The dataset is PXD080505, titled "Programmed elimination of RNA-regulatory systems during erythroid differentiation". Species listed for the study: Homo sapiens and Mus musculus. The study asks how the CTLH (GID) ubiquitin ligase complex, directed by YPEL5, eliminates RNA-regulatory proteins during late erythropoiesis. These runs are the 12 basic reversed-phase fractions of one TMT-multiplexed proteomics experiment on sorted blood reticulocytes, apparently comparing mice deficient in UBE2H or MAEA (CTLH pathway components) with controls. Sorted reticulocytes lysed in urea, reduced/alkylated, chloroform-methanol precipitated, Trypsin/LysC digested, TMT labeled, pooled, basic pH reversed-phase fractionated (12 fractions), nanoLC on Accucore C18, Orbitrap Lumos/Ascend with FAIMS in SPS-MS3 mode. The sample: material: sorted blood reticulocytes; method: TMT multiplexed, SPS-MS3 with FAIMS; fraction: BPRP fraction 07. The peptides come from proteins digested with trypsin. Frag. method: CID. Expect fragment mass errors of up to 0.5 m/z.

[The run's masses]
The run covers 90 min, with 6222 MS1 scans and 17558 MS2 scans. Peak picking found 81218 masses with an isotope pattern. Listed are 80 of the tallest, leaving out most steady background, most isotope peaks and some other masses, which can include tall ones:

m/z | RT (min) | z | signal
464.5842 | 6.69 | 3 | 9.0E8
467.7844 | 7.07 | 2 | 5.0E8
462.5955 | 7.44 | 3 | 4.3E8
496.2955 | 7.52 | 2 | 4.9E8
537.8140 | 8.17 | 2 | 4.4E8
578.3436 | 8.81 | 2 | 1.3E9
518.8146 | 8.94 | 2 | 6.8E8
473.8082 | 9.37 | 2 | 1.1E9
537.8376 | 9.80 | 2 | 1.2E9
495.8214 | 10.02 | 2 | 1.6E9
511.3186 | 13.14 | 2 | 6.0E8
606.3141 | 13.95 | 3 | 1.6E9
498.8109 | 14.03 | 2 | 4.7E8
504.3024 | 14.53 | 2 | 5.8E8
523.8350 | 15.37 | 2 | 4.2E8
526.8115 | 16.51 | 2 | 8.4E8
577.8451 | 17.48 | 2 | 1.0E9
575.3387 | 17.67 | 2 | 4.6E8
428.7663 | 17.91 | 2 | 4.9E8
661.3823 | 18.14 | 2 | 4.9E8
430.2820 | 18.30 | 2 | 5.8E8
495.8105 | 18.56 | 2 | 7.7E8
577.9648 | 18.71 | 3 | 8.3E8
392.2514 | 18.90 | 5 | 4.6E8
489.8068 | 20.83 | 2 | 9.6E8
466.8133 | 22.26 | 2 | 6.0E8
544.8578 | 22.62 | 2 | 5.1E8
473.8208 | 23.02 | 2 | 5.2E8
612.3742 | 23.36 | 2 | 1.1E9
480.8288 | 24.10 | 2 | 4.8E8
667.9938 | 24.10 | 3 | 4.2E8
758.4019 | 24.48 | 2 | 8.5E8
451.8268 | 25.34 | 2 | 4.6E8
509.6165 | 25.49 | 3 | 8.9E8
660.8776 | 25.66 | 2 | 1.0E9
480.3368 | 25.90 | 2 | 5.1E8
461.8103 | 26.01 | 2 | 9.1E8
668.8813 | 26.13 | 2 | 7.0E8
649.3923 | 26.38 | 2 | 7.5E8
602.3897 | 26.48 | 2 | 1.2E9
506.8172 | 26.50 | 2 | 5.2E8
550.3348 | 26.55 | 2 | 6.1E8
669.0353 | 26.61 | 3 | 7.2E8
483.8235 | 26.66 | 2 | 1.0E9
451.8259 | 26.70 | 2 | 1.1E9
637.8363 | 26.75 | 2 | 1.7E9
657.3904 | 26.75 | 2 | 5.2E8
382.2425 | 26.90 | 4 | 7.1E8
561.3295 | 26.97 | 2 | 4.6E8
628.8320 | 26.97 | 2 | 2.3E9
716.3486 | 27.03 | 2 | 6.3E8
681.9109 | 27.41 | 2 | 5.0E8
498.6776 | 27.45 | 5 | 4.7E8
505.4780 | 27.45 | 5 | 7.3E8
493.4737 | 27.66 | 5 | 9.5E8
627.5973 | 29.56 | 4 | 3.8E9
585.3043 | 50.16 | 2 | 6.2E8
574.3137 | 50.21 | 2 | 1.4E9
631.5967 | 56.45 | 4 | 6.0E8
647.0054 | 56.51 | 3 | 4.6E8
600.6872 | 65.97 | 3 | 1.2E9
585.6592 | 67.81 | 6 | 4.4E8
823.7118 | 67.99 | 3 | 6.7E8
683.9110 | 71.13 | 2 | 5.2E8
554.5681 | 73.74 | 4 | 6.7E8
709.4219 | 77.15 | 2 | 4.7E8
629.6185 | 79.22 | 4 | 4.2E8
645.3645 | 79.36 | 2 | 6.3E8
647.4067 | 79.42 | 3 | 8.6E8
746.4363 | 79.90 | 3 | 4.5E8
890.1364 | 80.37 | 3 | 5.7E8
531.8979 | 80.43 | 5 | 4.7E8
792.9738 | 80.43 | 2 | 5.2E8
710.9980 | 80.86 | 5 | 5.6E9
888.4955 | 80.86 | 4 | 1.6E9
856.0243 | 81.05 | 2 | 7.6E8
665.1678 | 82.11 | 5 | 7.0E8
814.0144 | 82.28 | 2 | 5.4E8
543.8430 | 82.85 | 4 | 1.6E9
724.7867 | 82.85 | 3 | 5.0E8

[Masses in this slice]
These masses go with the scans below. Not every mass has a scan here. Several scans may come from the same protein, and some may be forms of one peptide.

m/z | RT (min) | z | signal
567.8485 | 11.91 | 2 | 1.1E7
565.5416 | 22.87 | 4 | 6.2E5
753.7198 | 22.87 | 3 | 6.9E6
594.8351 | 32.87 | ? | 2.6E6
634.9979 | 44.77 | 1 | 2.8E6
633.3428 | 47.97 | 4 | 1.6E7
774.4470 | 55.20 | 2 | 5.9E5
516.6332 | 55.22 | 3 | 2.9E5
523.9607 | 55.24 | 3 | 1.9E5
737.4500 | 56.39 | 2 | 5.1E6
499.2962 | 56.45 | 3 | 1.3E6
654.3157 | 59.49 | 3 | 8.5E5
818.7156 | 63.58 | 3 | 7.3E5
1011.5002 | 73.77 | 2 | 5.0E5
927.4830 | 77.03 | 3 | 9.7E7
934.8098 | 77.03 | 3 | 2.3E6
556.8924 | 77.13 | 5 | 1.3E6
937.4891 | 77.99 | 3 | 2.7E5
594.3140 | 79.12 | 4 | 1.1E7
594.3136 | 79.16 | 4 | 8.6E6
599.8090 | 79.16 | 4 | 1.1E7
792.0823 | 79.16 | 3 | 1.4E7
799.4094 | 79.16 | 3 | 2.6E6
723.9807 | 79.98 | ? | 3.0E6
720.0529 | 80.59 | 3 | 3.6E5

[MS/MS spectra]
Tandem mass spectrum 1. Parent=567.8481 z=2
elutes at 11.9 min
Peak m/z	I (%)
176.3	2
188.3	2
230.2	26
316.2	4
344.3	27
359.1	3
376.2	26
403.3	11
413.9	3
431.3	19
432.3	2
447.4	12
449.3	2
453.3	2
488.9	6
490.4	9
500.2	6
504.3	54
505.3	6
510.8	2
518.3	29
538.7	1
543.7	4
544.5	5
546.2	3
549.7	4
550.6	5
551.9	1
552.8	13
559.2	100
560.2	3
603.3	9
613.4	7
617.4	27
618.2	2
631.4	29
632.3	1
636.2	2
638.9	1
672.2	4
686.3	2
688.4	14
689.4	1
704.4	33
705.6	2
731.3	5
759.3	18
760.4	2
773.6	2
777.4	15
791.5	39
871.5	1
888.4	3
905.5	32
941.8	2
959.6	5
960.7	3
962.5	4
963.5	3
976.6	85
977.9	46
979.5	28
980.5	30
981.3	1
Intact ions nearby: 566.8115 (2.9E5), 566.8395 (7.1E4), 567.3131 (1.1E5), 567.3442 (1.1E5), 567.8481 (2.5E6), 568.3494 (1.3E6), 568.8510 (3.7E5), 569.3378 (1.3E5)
Explained peaks: 376.2 is y1 +K(tmt), 447.4 is y2 +A, 504.3 is y3 +G, 617.4 is y4 +L, 704.4 is y5 +S, 791.5 is y6 +S, 344.3 is b1 +(tmt)-N, 431.3 is b2 +S, 518.3 is b3 +S, 631.4 is b4 +L, 688.4 is b5 +G, 759.3 is b6 +A, 500.2 is b3-H2O, 613.4 is b4-H2O, 316.2 is a1, 403.3 is a2, 490.4 is a3, 559.2 is precursor-H2O²⁺, 432.3 is b2 isotope, 505.3 is y3 isotope, 618.2 is y4 isotope, 632.3 is b4 isotope, 689.4 is b5 isotope, 760.4 is b6 isotope
Top hit: (tmt)-NSSLGAK(tmt)
Certainty: 0.99

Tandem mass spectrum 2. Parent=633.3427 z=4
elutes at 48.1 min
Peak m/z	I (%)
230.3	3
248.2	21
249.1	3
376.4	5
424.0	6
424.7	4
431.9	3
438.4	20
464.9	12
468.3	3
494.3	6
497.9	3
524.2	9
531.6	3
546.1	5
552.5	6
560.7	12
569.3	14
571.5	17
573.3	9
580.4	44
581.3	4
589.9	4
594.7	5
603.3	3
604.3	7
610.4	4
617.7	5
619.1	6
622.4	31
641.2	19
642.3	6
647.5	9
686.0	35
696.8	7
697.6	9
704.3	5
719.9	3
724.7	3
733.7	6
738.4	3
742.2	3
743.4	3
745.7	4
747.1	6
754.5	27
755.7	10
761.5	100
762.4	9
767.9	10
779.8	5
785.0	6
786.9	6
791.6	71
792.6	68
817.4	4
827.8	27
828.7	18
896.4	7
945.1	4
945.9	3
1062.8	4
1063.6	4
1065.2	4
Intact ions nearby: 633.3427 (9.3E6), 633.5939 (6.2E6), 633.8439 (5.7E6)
Explained peaks: no assignments
Top hit: no reliable match

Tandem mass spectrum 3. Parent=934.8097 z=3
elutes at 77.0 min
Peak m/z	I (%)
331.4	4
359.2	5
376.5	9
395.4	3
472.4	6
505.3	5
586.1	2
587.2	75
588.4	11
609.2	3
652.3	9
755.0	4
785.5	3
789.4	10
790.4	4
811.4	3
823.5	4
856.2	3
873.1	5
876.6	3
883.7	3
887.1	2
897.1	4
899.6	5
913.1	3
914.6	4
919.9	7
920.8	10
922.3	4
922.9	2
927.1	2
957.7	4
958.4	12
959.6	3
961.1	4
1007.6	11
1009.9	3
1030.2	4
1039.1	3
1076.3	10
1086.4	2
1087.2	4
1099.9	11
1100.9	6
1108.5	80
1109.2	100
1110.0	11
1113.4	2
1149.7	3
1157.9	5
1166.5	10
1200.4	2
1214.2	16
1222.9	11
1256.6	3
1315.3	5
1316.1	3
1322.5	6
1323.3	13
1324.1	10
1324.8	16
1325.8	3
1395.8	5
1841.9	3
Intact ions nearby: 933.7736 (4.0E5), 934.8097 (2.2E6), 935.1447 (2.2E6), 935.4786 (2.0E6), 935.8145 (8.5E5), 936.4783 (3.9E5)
Explained peaks: no assignments
Top hit: not identified

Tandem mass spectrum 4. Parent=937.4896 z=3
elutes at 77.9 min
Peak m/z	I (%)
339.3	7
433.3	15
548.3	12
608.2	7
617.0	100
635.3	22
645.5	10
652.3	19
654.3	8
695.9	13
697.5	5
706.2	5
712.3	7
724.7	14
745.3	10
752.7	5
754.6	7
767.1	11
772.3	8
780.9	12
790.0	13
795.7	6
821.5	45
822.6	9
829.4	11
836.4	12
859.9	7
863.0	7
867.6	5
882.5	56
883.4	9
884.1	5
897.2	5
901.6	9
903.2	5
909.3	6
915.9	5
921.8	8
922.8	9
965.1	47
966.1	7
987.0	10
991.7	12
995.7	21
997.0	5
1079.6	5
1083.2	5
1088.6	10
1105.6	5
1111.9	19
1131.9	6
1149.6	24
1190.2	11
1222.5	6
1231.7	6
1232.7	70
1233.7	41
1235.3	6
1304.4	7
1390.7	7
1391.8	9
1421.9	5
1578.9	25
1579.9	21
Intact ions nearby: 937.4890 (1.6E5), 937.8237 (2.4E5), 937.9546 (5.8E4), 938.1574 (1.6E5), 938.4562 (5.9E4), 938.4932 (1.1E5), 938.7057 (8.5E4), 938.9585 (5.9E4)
Explained peaks: 433.3 is y2 +GK(tmt), 548.3 is y3 +D, 635.3 is y4 +S, 821.5 is y5 +W, 991.7 is y7 +GI, 1232.7 is y10 +PGS, 617.0 is y10²⁺, 652.3 is y11²⁺ +A, 1390.7 is y12 +S, 695.9 is y12²⁺, 752.7 is y13²⁺ +I, 859.9 is y15²⁺ +QS, 965.1 is y17²⁺ +PL, 712.3 is b7, 882.5 is b9 +GI, 654.3 is b13²⁺, 754.6 is b15²⁺ +IS, 1578.9 is b16 +A, 790.0 is b16²⁺, 995.7 is b21²⁺, 1088.6 is b22²⁺ +W, 645.5 is b13-H2O²⁺, 745.3 is b15-H2O²⁺, 780.9 is b16-H2O²⁺, 829.4 is b17-H2O²⁺, 901.6 is b19-H2O²⁺, 1079.6 is b22-H2O²⁺, 822.6 is y5 isotope, 883.4 is b9 isotope, 1233.7 is y10 isotope, 1579.9 is b16 isotope
Top hit: THSGLTDGIPLQSISAPGSGIWSDGK(tmt)
Certainty: 0.99

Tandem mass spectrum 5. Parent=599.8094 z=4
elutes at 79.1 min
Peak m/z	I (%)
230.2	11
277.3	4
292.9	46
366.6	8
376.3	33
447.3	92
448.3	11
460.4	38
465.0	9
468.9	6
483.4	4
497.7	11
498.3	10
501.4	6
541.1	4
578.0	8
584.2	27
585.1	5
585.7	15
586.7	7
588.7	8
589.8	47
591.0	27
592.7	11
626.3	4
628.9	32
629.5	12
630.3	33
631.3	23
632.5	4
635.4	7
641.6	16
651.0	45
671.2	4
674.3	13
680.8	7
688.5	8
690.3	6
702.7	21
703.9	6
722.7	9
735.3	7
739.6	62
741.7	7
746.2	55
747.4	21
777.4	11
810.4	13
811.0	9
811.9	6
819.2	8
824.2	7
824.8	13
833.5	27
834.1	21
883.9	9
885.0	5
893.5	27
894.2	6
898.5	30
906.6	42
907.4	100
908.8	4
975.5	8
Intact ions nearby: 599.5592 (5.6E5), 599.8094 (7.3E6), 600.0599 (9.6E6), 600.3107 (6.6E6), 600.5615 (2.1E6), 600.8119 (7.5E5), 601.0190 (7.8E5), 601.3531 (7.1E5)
Explained peaks: 376.3 is y1 +K(tmt), 447.3 is y2 +A, 584.2 is y3 +H, 292.9 is y3²⁺, 460.4 is y6²⁺ +STF, 585.7 is y8²⁺ +LD(na), 628.9 is y9²⁺ +S, 702.7 is y10²⁺ +F, 746.2 is y11²⁺ +S, 810.4 is y12²⁺ +E, 883.9 is y13²⁺ +F, 589.8 is y13³⁺, 501.4 is b3 +(tmt)-VAT, 630.3 is b4 +E, 777.4 is b5 +F, 739.6 is b11²⁺, 833.5 is b13²⁺ +ST, 907.4 is b14²⁺ +F, 483.4 is b3-H2O, 975.5 is b15²⁺ or b7-H2O, 448.3 is y2 isotope, 585.1 is y3 isotope
Top hit: (tmt)-VATEFESFSLDSTFHAK(tmt) and a sodium ion in place of a proton (+21.982 Da), position not fixed by the fragments
Certainty: 0.90

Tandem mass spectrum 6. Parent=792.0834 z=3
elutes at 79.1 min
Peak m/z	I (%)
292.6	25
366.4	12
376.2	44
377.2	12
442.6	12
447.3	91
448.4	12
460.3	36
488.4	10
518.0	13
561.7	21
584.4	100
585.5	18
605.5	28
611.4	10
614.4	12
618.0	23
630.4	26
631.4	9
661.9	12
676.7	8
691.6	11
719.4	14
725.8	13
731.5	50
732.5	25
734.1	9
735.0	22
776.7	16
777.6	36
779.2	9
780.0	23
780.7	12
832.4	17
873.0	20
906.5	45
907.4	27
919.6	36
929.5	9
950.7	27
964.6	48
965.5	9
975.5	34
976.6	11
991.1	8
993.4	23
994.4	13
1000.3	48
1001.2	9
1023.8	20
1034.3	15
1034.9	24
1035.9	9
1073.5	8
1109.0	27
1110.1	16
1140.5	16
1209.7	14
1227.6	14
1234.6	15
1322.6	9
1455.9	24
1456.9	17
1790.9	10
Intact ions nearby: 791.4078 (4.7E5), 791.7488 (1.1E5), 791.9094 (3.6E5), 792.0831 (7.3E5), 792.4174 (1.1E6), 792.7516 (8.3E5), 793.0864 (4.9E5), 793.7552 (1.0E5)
Against scan 5, the neutral mass is about 21.98 Da lighter. Recurring here: that scan's b4, b5, y1, y2, y3 and y6²⁺. Shifted by that mass, divided by the ion's charge: scan 5's y9²⁺ to 618.0, y10²⁺ to 691.6, y11²⁺ to 735.0, y13²⁺ to 873.0.
Explained peaks: 376.2 is y1 +K(tmt), 447.3 is y2 +A, 584.4 is y3 +H, 731.5 is y4 +F, 366.4 is y4²⁺, 832.4 is y5 +T, 919.6 is y6 +S, 460.3 is y6²⁺, 518.0 is y7²⁺ +D, 1234.6 is y9 +SL, 618.0 is y9²⁺, 691.6 is y10²⁺ +F, 735.0 is y11²⁺ +S, 873.0 is y13²⁺ +FE, 1023.8 is y16²⁺ +ATE, 630.4 is b4, 777.6 is b5 +F, 906.5 is b6 +E, 993.4 is b7 +S, 1140.5 is b8 +F, 1227.6 is b9 +S, 614.4 is b9²⁺, 1455.9 is b11 +LD, 1790.9 is b14 +STF, 964.6 is b15²⁺ +H, 1000.3 is b16²⁺ +A, 975.5 is b7-H2O, 605.5 is b9-H2O²⁺, 661.9 is b10-H2O²⁺, 719.4 is b11-H2O²⁺, 991.1 is b16-H2O²⁺, 377.2 is y1 isotope, 448.4 is y2 isotope, 585.5 is y3 isotope, 631.4 is b4 isotope, 732.5 is y4 isotope, 907.4 is b6 isotope, 976.6 is b7-H2O isotope, 994.4 is b7 isotope, 1456.9 is b11 isotope
Top hit: (tmt)-VATEFESFSLDSTFHAK(tmt)
Certainty: 0.99

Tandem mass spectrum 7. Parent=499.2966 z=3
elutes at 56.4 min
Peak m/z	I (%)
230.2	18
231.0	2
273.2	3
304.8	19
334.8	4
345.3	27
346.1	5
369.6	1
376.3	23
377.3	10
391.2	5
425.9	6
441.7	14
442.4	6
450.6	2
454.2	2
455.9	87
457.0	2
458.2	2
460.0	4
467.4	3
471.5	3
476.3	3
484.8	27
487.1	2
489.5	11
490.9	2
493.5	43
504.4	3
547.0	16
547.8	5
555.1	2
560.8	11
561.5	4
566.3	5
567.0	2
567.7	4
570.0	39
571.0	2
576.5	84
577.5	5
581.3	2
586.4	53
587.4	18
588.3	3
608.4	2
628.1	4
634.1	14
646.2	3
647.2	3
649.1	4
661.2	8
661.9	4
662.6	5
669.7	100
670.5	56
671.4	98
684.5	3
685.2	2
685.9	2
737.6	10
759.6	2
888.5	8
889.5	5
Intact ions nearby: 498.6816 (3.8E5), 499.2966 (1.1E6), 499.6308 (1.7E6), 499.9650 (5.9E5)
Explained peaks: no assignments
Top hit: no confident match

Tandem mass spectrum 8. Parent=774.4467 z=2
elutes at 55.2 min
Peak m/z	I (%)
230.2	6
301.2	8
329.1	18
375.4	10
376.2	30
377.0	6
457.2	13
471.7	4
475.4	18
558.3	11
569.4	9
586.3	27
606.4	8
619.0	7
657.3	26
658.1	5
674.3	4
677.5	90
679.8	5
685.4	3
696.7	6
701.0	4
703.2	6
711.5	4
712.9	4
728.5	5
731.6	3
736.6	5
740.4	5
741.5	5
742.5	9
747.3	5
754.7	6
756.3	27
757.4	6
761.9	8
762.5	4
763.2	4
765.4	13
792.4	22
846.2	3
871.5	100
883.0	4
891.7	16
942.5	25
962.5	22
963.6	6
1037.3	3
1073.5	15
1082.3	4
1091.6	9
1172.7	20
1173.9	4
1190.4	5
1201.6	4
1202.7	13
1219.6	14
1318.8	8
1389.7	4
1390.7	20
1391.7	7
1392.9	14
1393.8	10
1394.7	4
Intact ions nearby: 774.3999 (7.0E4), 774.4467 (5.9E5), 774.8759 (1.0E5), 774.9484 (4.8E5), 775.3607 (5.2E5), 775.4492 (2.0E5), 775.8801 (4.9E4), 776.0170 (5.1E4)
Explained peaks: 376.2 is y1 +K(tmt), 475.4 is y2 +V, 606.4 is y3 +M, 677.5 is y4 +A, 792.4 is y5 +D, 891.7 is y6 +V, 962.5 is y7 +A, 1091.6 is y8 +E, 1219.6 is y9 +Q, 329.1 is b1 +(tmt)-V, 457.2 is b2 +Q, 586.3 is b3 +E, 657.3 is b4 +A, 756.3 is b5 +V, 871.5 is b6 +D, 942.5 is b7 +A, 1073.5 is b8 +M, 1172.7 is b9 +V, 1201.6 is y9-H2O, 1202.7 is y9-NH3, 569.4 is b3-NH3, 301.2 is a1, 558.3 is a3, 765.4 is precursor-H2O²⁺, 377.0 is y1 isotope, 757.4 is b5 isotope, 963.6 is y7 isotope, 1173.9 is b9 isotope
Top hit: (tmt)-VQEAVDAMVK(tmt)
Certainty: 0.99

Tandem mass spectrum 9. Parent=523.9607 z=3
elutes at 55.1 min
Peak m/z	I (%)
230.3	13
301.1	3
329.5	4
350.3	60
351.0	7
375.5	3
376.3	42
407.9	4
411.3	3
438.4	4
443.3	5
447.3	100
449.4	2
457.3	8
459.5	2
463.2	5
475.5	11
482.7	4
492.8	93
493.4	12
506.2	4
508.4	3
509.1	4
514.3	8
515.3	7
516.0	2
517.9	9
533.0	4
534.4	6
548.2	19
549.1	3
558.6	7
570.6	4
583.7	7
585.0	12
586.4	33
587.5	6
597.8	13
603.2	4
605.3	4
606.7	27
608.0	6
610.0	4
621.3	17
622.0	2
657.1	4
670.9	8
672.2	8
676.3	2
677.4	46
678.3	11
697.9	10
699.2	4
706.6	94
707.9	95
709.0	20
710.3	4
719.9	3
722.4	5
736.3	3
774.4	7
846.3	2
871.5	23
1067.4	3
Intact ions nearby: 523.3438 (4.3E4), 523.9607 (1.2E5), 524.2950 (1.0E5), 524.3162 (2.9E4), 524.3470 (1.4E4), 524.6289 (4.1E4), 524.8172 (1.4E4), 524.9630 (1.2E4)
Explained peaks: no assignments
Top hit: unassigned

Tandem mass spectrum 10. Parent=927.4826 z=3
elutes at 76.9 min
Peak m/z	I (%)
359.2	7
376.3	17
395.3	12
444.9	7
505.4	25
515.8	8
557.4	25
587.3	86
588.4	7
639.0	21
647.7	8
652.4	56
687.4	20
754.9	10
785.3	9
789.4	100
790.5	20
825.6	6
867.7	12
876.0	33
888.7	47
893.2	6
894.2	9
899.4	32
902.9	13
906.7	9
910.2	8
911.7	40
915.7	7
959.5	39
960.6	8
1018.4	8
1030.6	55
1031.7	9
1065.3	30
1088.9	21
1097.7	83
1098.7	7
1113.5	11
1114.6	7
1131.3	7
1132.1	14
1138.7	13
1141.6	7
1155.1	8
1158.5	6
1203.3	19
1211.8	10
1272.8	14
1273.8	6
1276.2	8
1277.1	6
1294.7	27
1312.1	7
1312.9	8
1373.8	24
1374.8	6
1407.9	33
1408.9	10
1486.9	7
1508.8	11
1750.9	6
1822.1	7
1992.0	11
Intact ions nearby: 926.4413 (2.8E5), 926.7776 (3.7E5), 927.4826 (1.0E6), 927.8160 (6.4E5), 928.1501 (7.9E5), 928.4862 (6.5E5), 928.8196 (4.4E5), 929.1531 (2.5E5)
Explained peaks: 376.3 is y1 +K(tmt), 505.4 is y2 +E, 652.4 is y3 +F, 789.4 is y4 +H, 395.3 is y4²⁺, 888.7 is y5 +V, 444.9 is y5²⁺, 959.5 is y6 +A, 1030.6 is y7 +A, 1272.8 is y9 +NQ, 1373.8 is y10 +T, 687.4 is y10²⁺, 1486.9 is y11 +I, 825.6 is y12²⁺ +Y, 1097.7 is y17²⁺, 1155.1 is y18²⁺ +D, 1211.8 is y19²⁺ +L, 587.3 is b3 +(tmt)-ELD, 785.3 is b5 +PT, 899.4 is b6 +N, 1294.7 is b9 +MTY, 1407.9 is b10 +I, 1508.8 is b11 +T, 754.9 is b11²⁺, 1822.1 is b14 +NQA, 911.7 is b14²⁺, 1992.0 is b16 +AV, 1065.3 is b17²⁺ +H, 1138.7 is b18²⁺ +F, 1203.3 is b19²⁺ +E, 1141.6 is y8-NH3, 1113.5 is b8-H2O, 876.0 is y13²⁺ or b13²⁺, 588.4 is b3 isotope, 790.5 is y4 isotope, 960.6 is y6 isotope, 1031.7 is y7 isotope, 1273.8 is y9 isotope, 1374.8 is y10 isotope, 1408.9 is b10 isotope
Top hit: (tmt)-ELDPTNMTYITNQAAVHFEK(tmt)
Certainty: 0.99

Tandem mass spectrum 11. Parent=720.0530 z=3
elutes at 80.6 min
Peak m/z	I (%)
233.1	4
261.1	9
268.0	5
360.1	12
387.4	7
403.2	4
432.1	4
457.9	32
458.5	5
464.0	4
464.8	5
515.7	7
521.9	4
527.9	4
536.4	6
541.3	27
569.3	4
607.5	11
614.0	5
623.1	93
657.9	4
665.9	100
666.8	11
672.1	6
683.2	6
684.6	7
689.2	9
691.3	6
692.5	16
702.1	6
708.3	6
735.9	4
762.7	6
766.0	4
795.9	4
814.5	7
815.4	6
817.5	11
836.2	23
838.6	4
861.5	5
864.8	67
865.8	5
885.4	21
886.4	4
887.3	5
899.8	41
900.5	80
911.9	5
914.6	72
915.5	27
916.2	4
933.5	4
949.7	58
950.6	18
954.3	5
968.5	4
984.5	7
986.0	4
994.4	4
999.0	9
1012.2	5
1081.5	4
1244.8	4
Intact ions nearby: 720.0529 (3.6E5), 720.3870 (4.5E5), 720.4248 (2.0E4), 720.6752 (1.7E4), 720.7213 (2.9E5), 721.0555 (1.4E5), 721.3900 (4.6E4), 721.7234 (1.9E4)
Explained peaks: 817.5 is y7, 914.6 is y8 +P, 457.9 is y8²⁺, 684.6 is y12²⁺, 762.7 is y13²⁺ +R, 836.2 is y14²⁺ +F, 864.8 is y15²⁺ +G, 899.8 is y16²⁺ +A, 949.7 is y17²⁺ +V, 665.9 is y18³⁺ +P, 261.1 is b2 +YP, 360.1 is b3 +V, 623.1 is b11²⁺, 233.1 is a2, 915.5 is y8 isotope
Top hit: YPVAGFRPLQDPPFADLVR
Certainty: 0.99

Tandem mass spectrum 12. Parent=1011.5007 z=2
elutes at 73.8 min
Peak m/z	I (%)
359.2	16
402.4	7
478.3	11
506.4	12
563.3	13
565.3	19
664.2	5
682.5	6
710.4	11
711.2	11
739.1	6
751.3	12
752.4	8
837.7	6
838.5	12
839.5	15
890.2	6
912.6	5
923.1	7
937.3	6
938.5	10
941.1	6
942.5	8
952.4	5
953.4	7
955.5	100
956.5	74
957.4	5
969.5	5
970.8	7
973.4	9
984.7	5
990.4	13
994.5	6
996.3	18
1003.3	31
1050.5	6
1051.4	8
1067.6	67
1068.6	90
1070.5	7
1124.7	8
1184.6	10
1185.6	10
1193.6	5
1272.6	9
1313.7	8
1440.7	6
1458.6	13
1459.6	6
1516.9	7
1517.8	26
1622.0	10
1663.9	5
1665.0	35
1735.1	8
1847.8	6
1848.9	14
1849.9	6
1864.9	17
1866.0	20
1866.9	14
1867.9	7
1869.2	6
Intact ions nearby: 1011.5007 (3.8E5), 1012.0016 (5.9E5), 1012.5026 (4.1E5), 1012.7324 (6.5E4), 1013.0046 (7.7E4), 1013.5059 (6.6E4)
Explained peaks: 402.4 is y3 +INR, 565.3 is y4 +Y, 664.2 is y5 +V, 751.3 is y6 +S, 955.5 is y8 +GF, 1070.5 is y9 +N(deam), 1184.6 is y10 +N, 1663.9 is y14, 359.2 is b1 +(tmt)-E, 506.4 is b2 +F, 563.3 is b3 +G, 710.4 is b4 +F, 838.5 is b5 +Q, 952.4 is b6 +N, 1067.6 is b7 +N(deam), 1847.8 is b14, 938.5 is y8-NH3, 1050.5 is b7-NH3, 1440.7 is b11-NH3, 478.3 is a2, 682.5 is a4, 1003.3 is precursor-NH3²⁺, 752.4 is y6 isotope, 956.5 is y8 isotope
Top hit: (tmt)-EFGFQNN(deam)GFSVYINR
Certainty: 0.99

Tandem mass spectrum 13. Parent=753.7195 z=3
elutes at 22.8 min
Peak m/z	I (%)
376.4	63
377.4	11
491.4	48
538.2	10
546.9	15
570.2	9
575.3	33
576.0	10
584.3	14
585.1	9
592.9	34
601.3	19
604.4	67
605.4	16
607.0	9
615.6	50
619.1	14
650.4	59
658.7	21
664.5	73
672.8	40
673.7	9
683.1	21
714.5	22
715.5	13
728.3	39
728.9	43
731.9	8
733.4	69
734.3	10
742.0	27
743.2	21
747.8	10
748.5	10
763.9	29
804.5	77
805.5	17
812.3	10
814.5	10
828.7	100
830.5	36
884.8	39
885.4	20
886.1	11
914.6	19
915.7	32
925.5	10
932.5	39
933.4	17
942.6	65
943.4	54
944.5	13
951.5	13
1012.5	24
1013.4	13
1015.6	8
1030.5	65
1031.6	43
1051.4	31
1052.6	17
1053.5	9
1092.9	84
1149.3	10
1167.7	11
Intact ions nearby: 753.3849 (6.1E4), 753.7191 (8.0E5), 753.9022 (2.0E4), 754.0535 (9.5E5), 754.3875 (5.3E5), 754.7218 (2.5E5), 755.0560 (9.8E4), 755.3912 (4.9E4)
Explained peaks: 376.4 is y1 +K(tmt), 491.4 is y2 +D, 604.4 is y3 +L, 733.4 is y4 +E, 804.5 is y5 +A, 932.5 is y6 +Q, 546.9 is y7²⁺ +C(cam), 615.6 is y8²⁺ +H, 951.5 is y15²⁺, 601.3 is b3 +(tmt)-QNE, 1030.5 is b8, 1167.7 is b9 +H, 664.5 is b10²⁺ +C(cam), 728.3 is b11²⁺ +Q, 763.9 is b12²⁺ +A, 828.7 is b13²⁺ +E, 884.8 is b14²⁺ +L, 942.6 is b15²⁺ +D, 914.6 is y6-H2O, 925.5 is b7-H2O, 584.3 is b9²⁺ or b3-NH3, 747.8 is precursor-H2O³⁺, 377.4 is y1 isotope, 605.4 is y3 isotope, 734.3 is y4 isotope, 805.5 is y5 isotope, 933.4 is y6 isotope, 1031.6 is b8 isotope
Top hit: (tmt)-QNEAASLSHC(cam)QAELDK(tmt)
Certainty: 0.99

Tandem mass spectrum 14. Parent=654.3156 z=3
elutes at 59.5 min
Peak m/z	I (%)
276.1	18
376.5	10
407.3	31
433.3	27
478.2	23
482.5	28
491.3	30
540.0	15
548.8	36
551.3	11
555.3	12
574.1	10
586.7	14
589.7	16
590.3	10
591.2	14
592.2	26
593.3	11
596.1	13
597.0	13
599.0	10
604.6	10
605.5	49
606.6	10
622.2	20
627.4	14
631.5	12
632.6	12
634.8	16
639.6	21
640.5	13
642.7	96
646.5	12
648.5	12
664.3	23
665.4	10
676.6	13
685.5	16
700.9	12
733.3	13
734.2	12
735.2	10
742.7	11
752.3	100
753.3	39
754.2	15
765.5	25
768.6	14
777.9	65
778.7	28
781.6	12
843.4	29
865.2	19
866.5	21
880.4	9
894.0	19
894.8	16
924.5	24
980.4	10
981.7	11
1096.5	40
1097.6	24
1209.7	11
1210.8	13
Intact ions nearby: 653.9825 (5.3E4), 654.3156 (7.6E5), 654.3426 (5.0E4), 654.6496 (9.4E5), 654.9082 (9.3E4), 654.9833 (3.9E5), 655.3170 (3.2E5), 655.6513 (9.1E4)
Explained peaks: 276.1 is y2 +TR, 407.3 is y3 +M, 478.2 is y4 +A, 592.2 is y5 +N, 752.3 is y6 +C(cam), 433.3 is y7²⁺ +I, 980.4 is y8 +D, 599.0 is y10²⁺ +DT, 551.3 is b3 +(tmt)-FSS, 664.3 is b4 +I, 765.5 is b5 +T, 880.4 is b6 +D, 491.3 is b7²⁺ +T, 1096.5 is b8 +D, 548.8 is b8²⁺, 1209.7 is b9 +I, 605.5 is b9²⁺, 685.5 is b10²⁺ +C(cam), 777.9 is b12²⁺ +NA, 843.4 is b13²⁺ +M, 894.0 is b14²⁺ +T, 733.3 is b11-H2O²⁺, 648.5 is precursor-H2O³⁺, 593.3 is y5 isotope, 665.4 is b4 isotope, 753.3 is y6 isotope, 1097.6 is b8 isotope
Top hit: (tmt)-FSSITDTDIC(cam)NAMTR
Certainty: 0.99

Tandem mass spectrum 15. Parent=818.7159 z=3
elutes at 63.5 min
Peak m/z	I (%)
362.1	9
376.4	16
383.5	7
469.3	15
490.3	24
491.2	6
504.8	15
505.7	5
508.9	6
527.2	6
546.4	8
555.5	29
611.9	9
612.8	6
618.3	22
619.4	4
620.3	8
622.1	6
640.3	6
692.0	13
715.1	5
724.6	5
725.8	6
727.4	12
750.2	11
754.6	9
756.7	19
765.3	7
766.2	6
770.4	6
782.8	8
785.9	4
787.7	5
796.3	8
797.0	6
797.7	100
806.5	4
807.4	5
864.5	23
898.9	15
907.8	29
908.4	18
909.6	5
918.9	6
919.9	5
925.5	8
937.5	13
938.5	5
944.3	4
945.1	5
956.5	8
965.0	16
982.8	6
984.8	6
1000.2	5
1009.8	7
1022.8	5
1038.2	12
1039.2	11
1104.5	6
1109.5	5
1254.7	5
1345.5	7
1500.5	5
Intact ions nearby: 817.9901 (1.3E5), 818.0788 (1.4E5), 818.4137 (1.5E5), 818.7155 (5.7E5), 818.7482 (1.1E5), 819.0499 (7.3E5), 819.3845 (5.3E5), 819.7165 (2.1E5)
Explained peaks: 376.4 is y1 +K(tmt), 490.3 is y2 +N, 618.3 is y3 +Q, 765.3 is y4 +F, 937.5 is y6 +GD, 469.3 is y6²⁺, 504.8 is y7²⁺ +A, 1109.5 is y8 +T, 555.5 is y8²⁺, 611.9 is y9²⁺ +I, 692.0 is y10²⁺ +C(cam), 756.7 is y11²⁺ +E, 864.5 is y13²⁺ +SE, 907.8 is y14²⁺ +S, 965.0 is y15²⁺ +L, 1038.2 is y16²⁺ +F, 527.2 is b4, 640.3 is b5 +L, 727.4 is b6 +S, 1345.5 is b11, 918.9 is b16²⁺, 898.9 is y14-H2O²⁺, 362.1 is b3-H2O, 796.3 is b7-H2O, 750.2 is b13-H2O²⁺, 491.2 is y2 isotope, 619.4 is y3 isotope, 938.5 is y6 isotope
Top hit: DTYFLSSEEC(cam)ITAGDFQNK(tmt)
Certainty: 0.99

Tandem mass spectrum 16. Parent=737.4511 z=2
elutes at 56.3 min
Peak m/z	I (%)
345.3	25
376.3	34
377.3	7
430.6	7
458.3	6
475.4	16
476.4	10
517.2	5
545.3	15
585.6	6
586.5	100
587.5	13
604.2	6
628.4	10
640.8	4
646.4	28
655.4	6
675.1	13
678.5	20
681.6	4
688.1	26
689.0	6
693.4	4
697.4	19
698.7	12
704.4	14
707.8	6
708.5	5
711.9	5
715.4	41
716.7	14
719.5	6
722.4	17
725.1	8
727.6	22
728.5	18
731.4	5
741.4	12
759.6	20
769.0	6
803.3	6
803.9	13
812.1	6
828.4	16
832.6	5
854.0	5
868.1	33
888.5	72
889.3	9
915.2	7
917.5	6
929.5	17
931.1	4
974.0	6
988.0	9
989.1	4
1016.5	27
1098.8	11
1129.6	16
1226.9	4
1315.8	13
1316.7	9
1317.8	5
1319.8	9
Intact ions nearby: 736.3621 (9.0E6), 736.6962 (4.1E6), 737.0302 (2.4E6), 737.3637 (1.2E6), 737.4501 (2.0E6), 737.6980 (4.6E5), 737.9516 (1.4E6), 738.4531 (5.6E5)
Explained peaks: 376.3 is y1 +K(tmt), 586.5 is y3 +PL, 715.4 is y4 +E, 828.4 is y5 +L, 929.5 is y6 +T, 1016.5 is y7 +S, 1129.6 is y8 +I, 345.3 is b1 +(tmt)-D, 458.3 is b2 +I, 545.3 is b3 +S, 646.4 is b4 +T, 759.6 is b5 +L, 888.5 is b6 +E, 1098.8 is b8 +PL, 697.4 is y4-H2O, 628.4 is b4-H2O, 741.4 is b5-H2O, 517.2 is a3, 731.4 is a5, 377.3 is y1 isotope, 587.5 is y3 isotope, 889.3 is b6 isotope
Top hit: (tmt)-DISTLEPLK(tmt)
Certainty: 0.75
Also possible: (tmt)-DLSTIEPLK(tmt) (0.25)
The sequence fits with Ile and with Leu.

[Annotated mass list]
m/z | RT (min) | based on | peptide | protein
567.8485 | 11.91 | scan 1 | (tmt)-NSSLGAK(tmt) | Gbp7
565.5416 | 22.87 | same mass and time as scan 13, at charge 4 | (tmt)-QNEAASLSHC(cam)QAELDK(tmt) | Gbp7
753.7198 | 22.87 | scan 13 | (tmt)-QNEAASLSHC(cam)QAELDK(tmt) | Gbp7
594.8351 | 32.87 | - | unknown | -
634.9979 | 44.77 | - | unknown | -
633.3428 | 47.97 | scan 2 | unknown | -
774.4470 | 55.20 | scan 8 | (tmt)-VQEAVDAMVK(tmt) | Fam136a
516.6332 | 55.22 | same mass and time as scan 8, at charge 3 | (tmt)-VQEAVDAMVK(tmt) | Fam136a
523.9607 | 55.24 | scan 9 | unknown | -
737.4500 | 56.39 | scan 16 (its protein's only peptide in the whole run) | (tmt)-DISTLEPLK(tmt) (I or L uncertain) | Anp32b (or a close relative) (rests on one peptide)
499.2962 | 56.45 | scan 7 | unknown | -
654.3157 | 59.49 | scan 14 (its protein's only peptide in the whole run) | (tmt)-FSSITDTDIC(cam)NAMTR | Top3b (rests on one peptide)
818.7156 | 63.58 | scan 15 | DTYFLSSEEC(cam)ITAGDFQNK(tmt) | Nploc4
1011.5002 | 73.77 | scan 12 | (tmt)-EFGFQNN(deam)GFSVYINR | Nploc4
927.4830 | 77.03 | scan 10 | (tmt)-ELDPTNMTYITNQAAVHFEK(tmt) | Stip1
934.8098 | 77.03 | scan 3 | unknown | -
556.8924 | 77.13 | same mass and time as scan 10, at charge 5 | (tmt)-ELDPTNMTYITNQAAVHFEK(tmt) | Stip1
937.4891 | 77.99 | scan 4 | THSGLTDGIPLQSISAPGSGIWSDGK(tmt) | Cnot1
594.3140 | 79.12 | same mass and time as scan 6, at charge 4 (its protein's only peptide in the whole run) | (tmt)-VATEFESFSLDSTFHAK(tmt) | Casp3 (rests on one peptide)
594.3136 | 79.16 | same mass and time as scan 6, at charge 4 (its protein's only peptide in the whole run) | (tmt)-VATEFESFSLDSTFHAK(tmt) | Casp3 (rests on one peptide)
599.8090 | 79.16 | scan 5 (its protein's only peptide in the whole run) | (tmt)-VATEFESFSLDSTFHAK(tmt) with a sodium ion in place of a proton (+21.982 Da) (unlocalised) | Casp3 (rests on one peptide)
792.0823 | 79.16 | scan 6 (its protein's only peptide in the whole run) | (tmt)-VATEFESFSLDSTFHAK(tmt) | Casp3 (rests on one peptide)
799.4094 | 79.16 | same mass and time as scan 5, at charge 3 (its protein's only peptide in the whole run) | (tmt)-VATEFESFSLDSTFHAK(tmt) plus a sodium ion in place of a proton (+21.982 Da), site not determined | Casp3 (rests on one peptide)
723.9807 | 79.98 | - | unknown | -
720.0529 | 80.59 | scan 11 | YPVAGFRPLQDPPFADLVR | Rnf123

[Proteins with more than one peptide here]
- Scans 1 and 13: 2 peptides of Guanylate-binding protein 7 (Gbp7, Q91Z40). These scans cover residues 397-412 and 589-595 of its 638 residues.
- Scans 12 and 15: 2 peptides of Nuclear protein localization protein 4 homolog (Nploc4, P60670). These scans cover residues 36-50 and 332-350 of its 608 residues.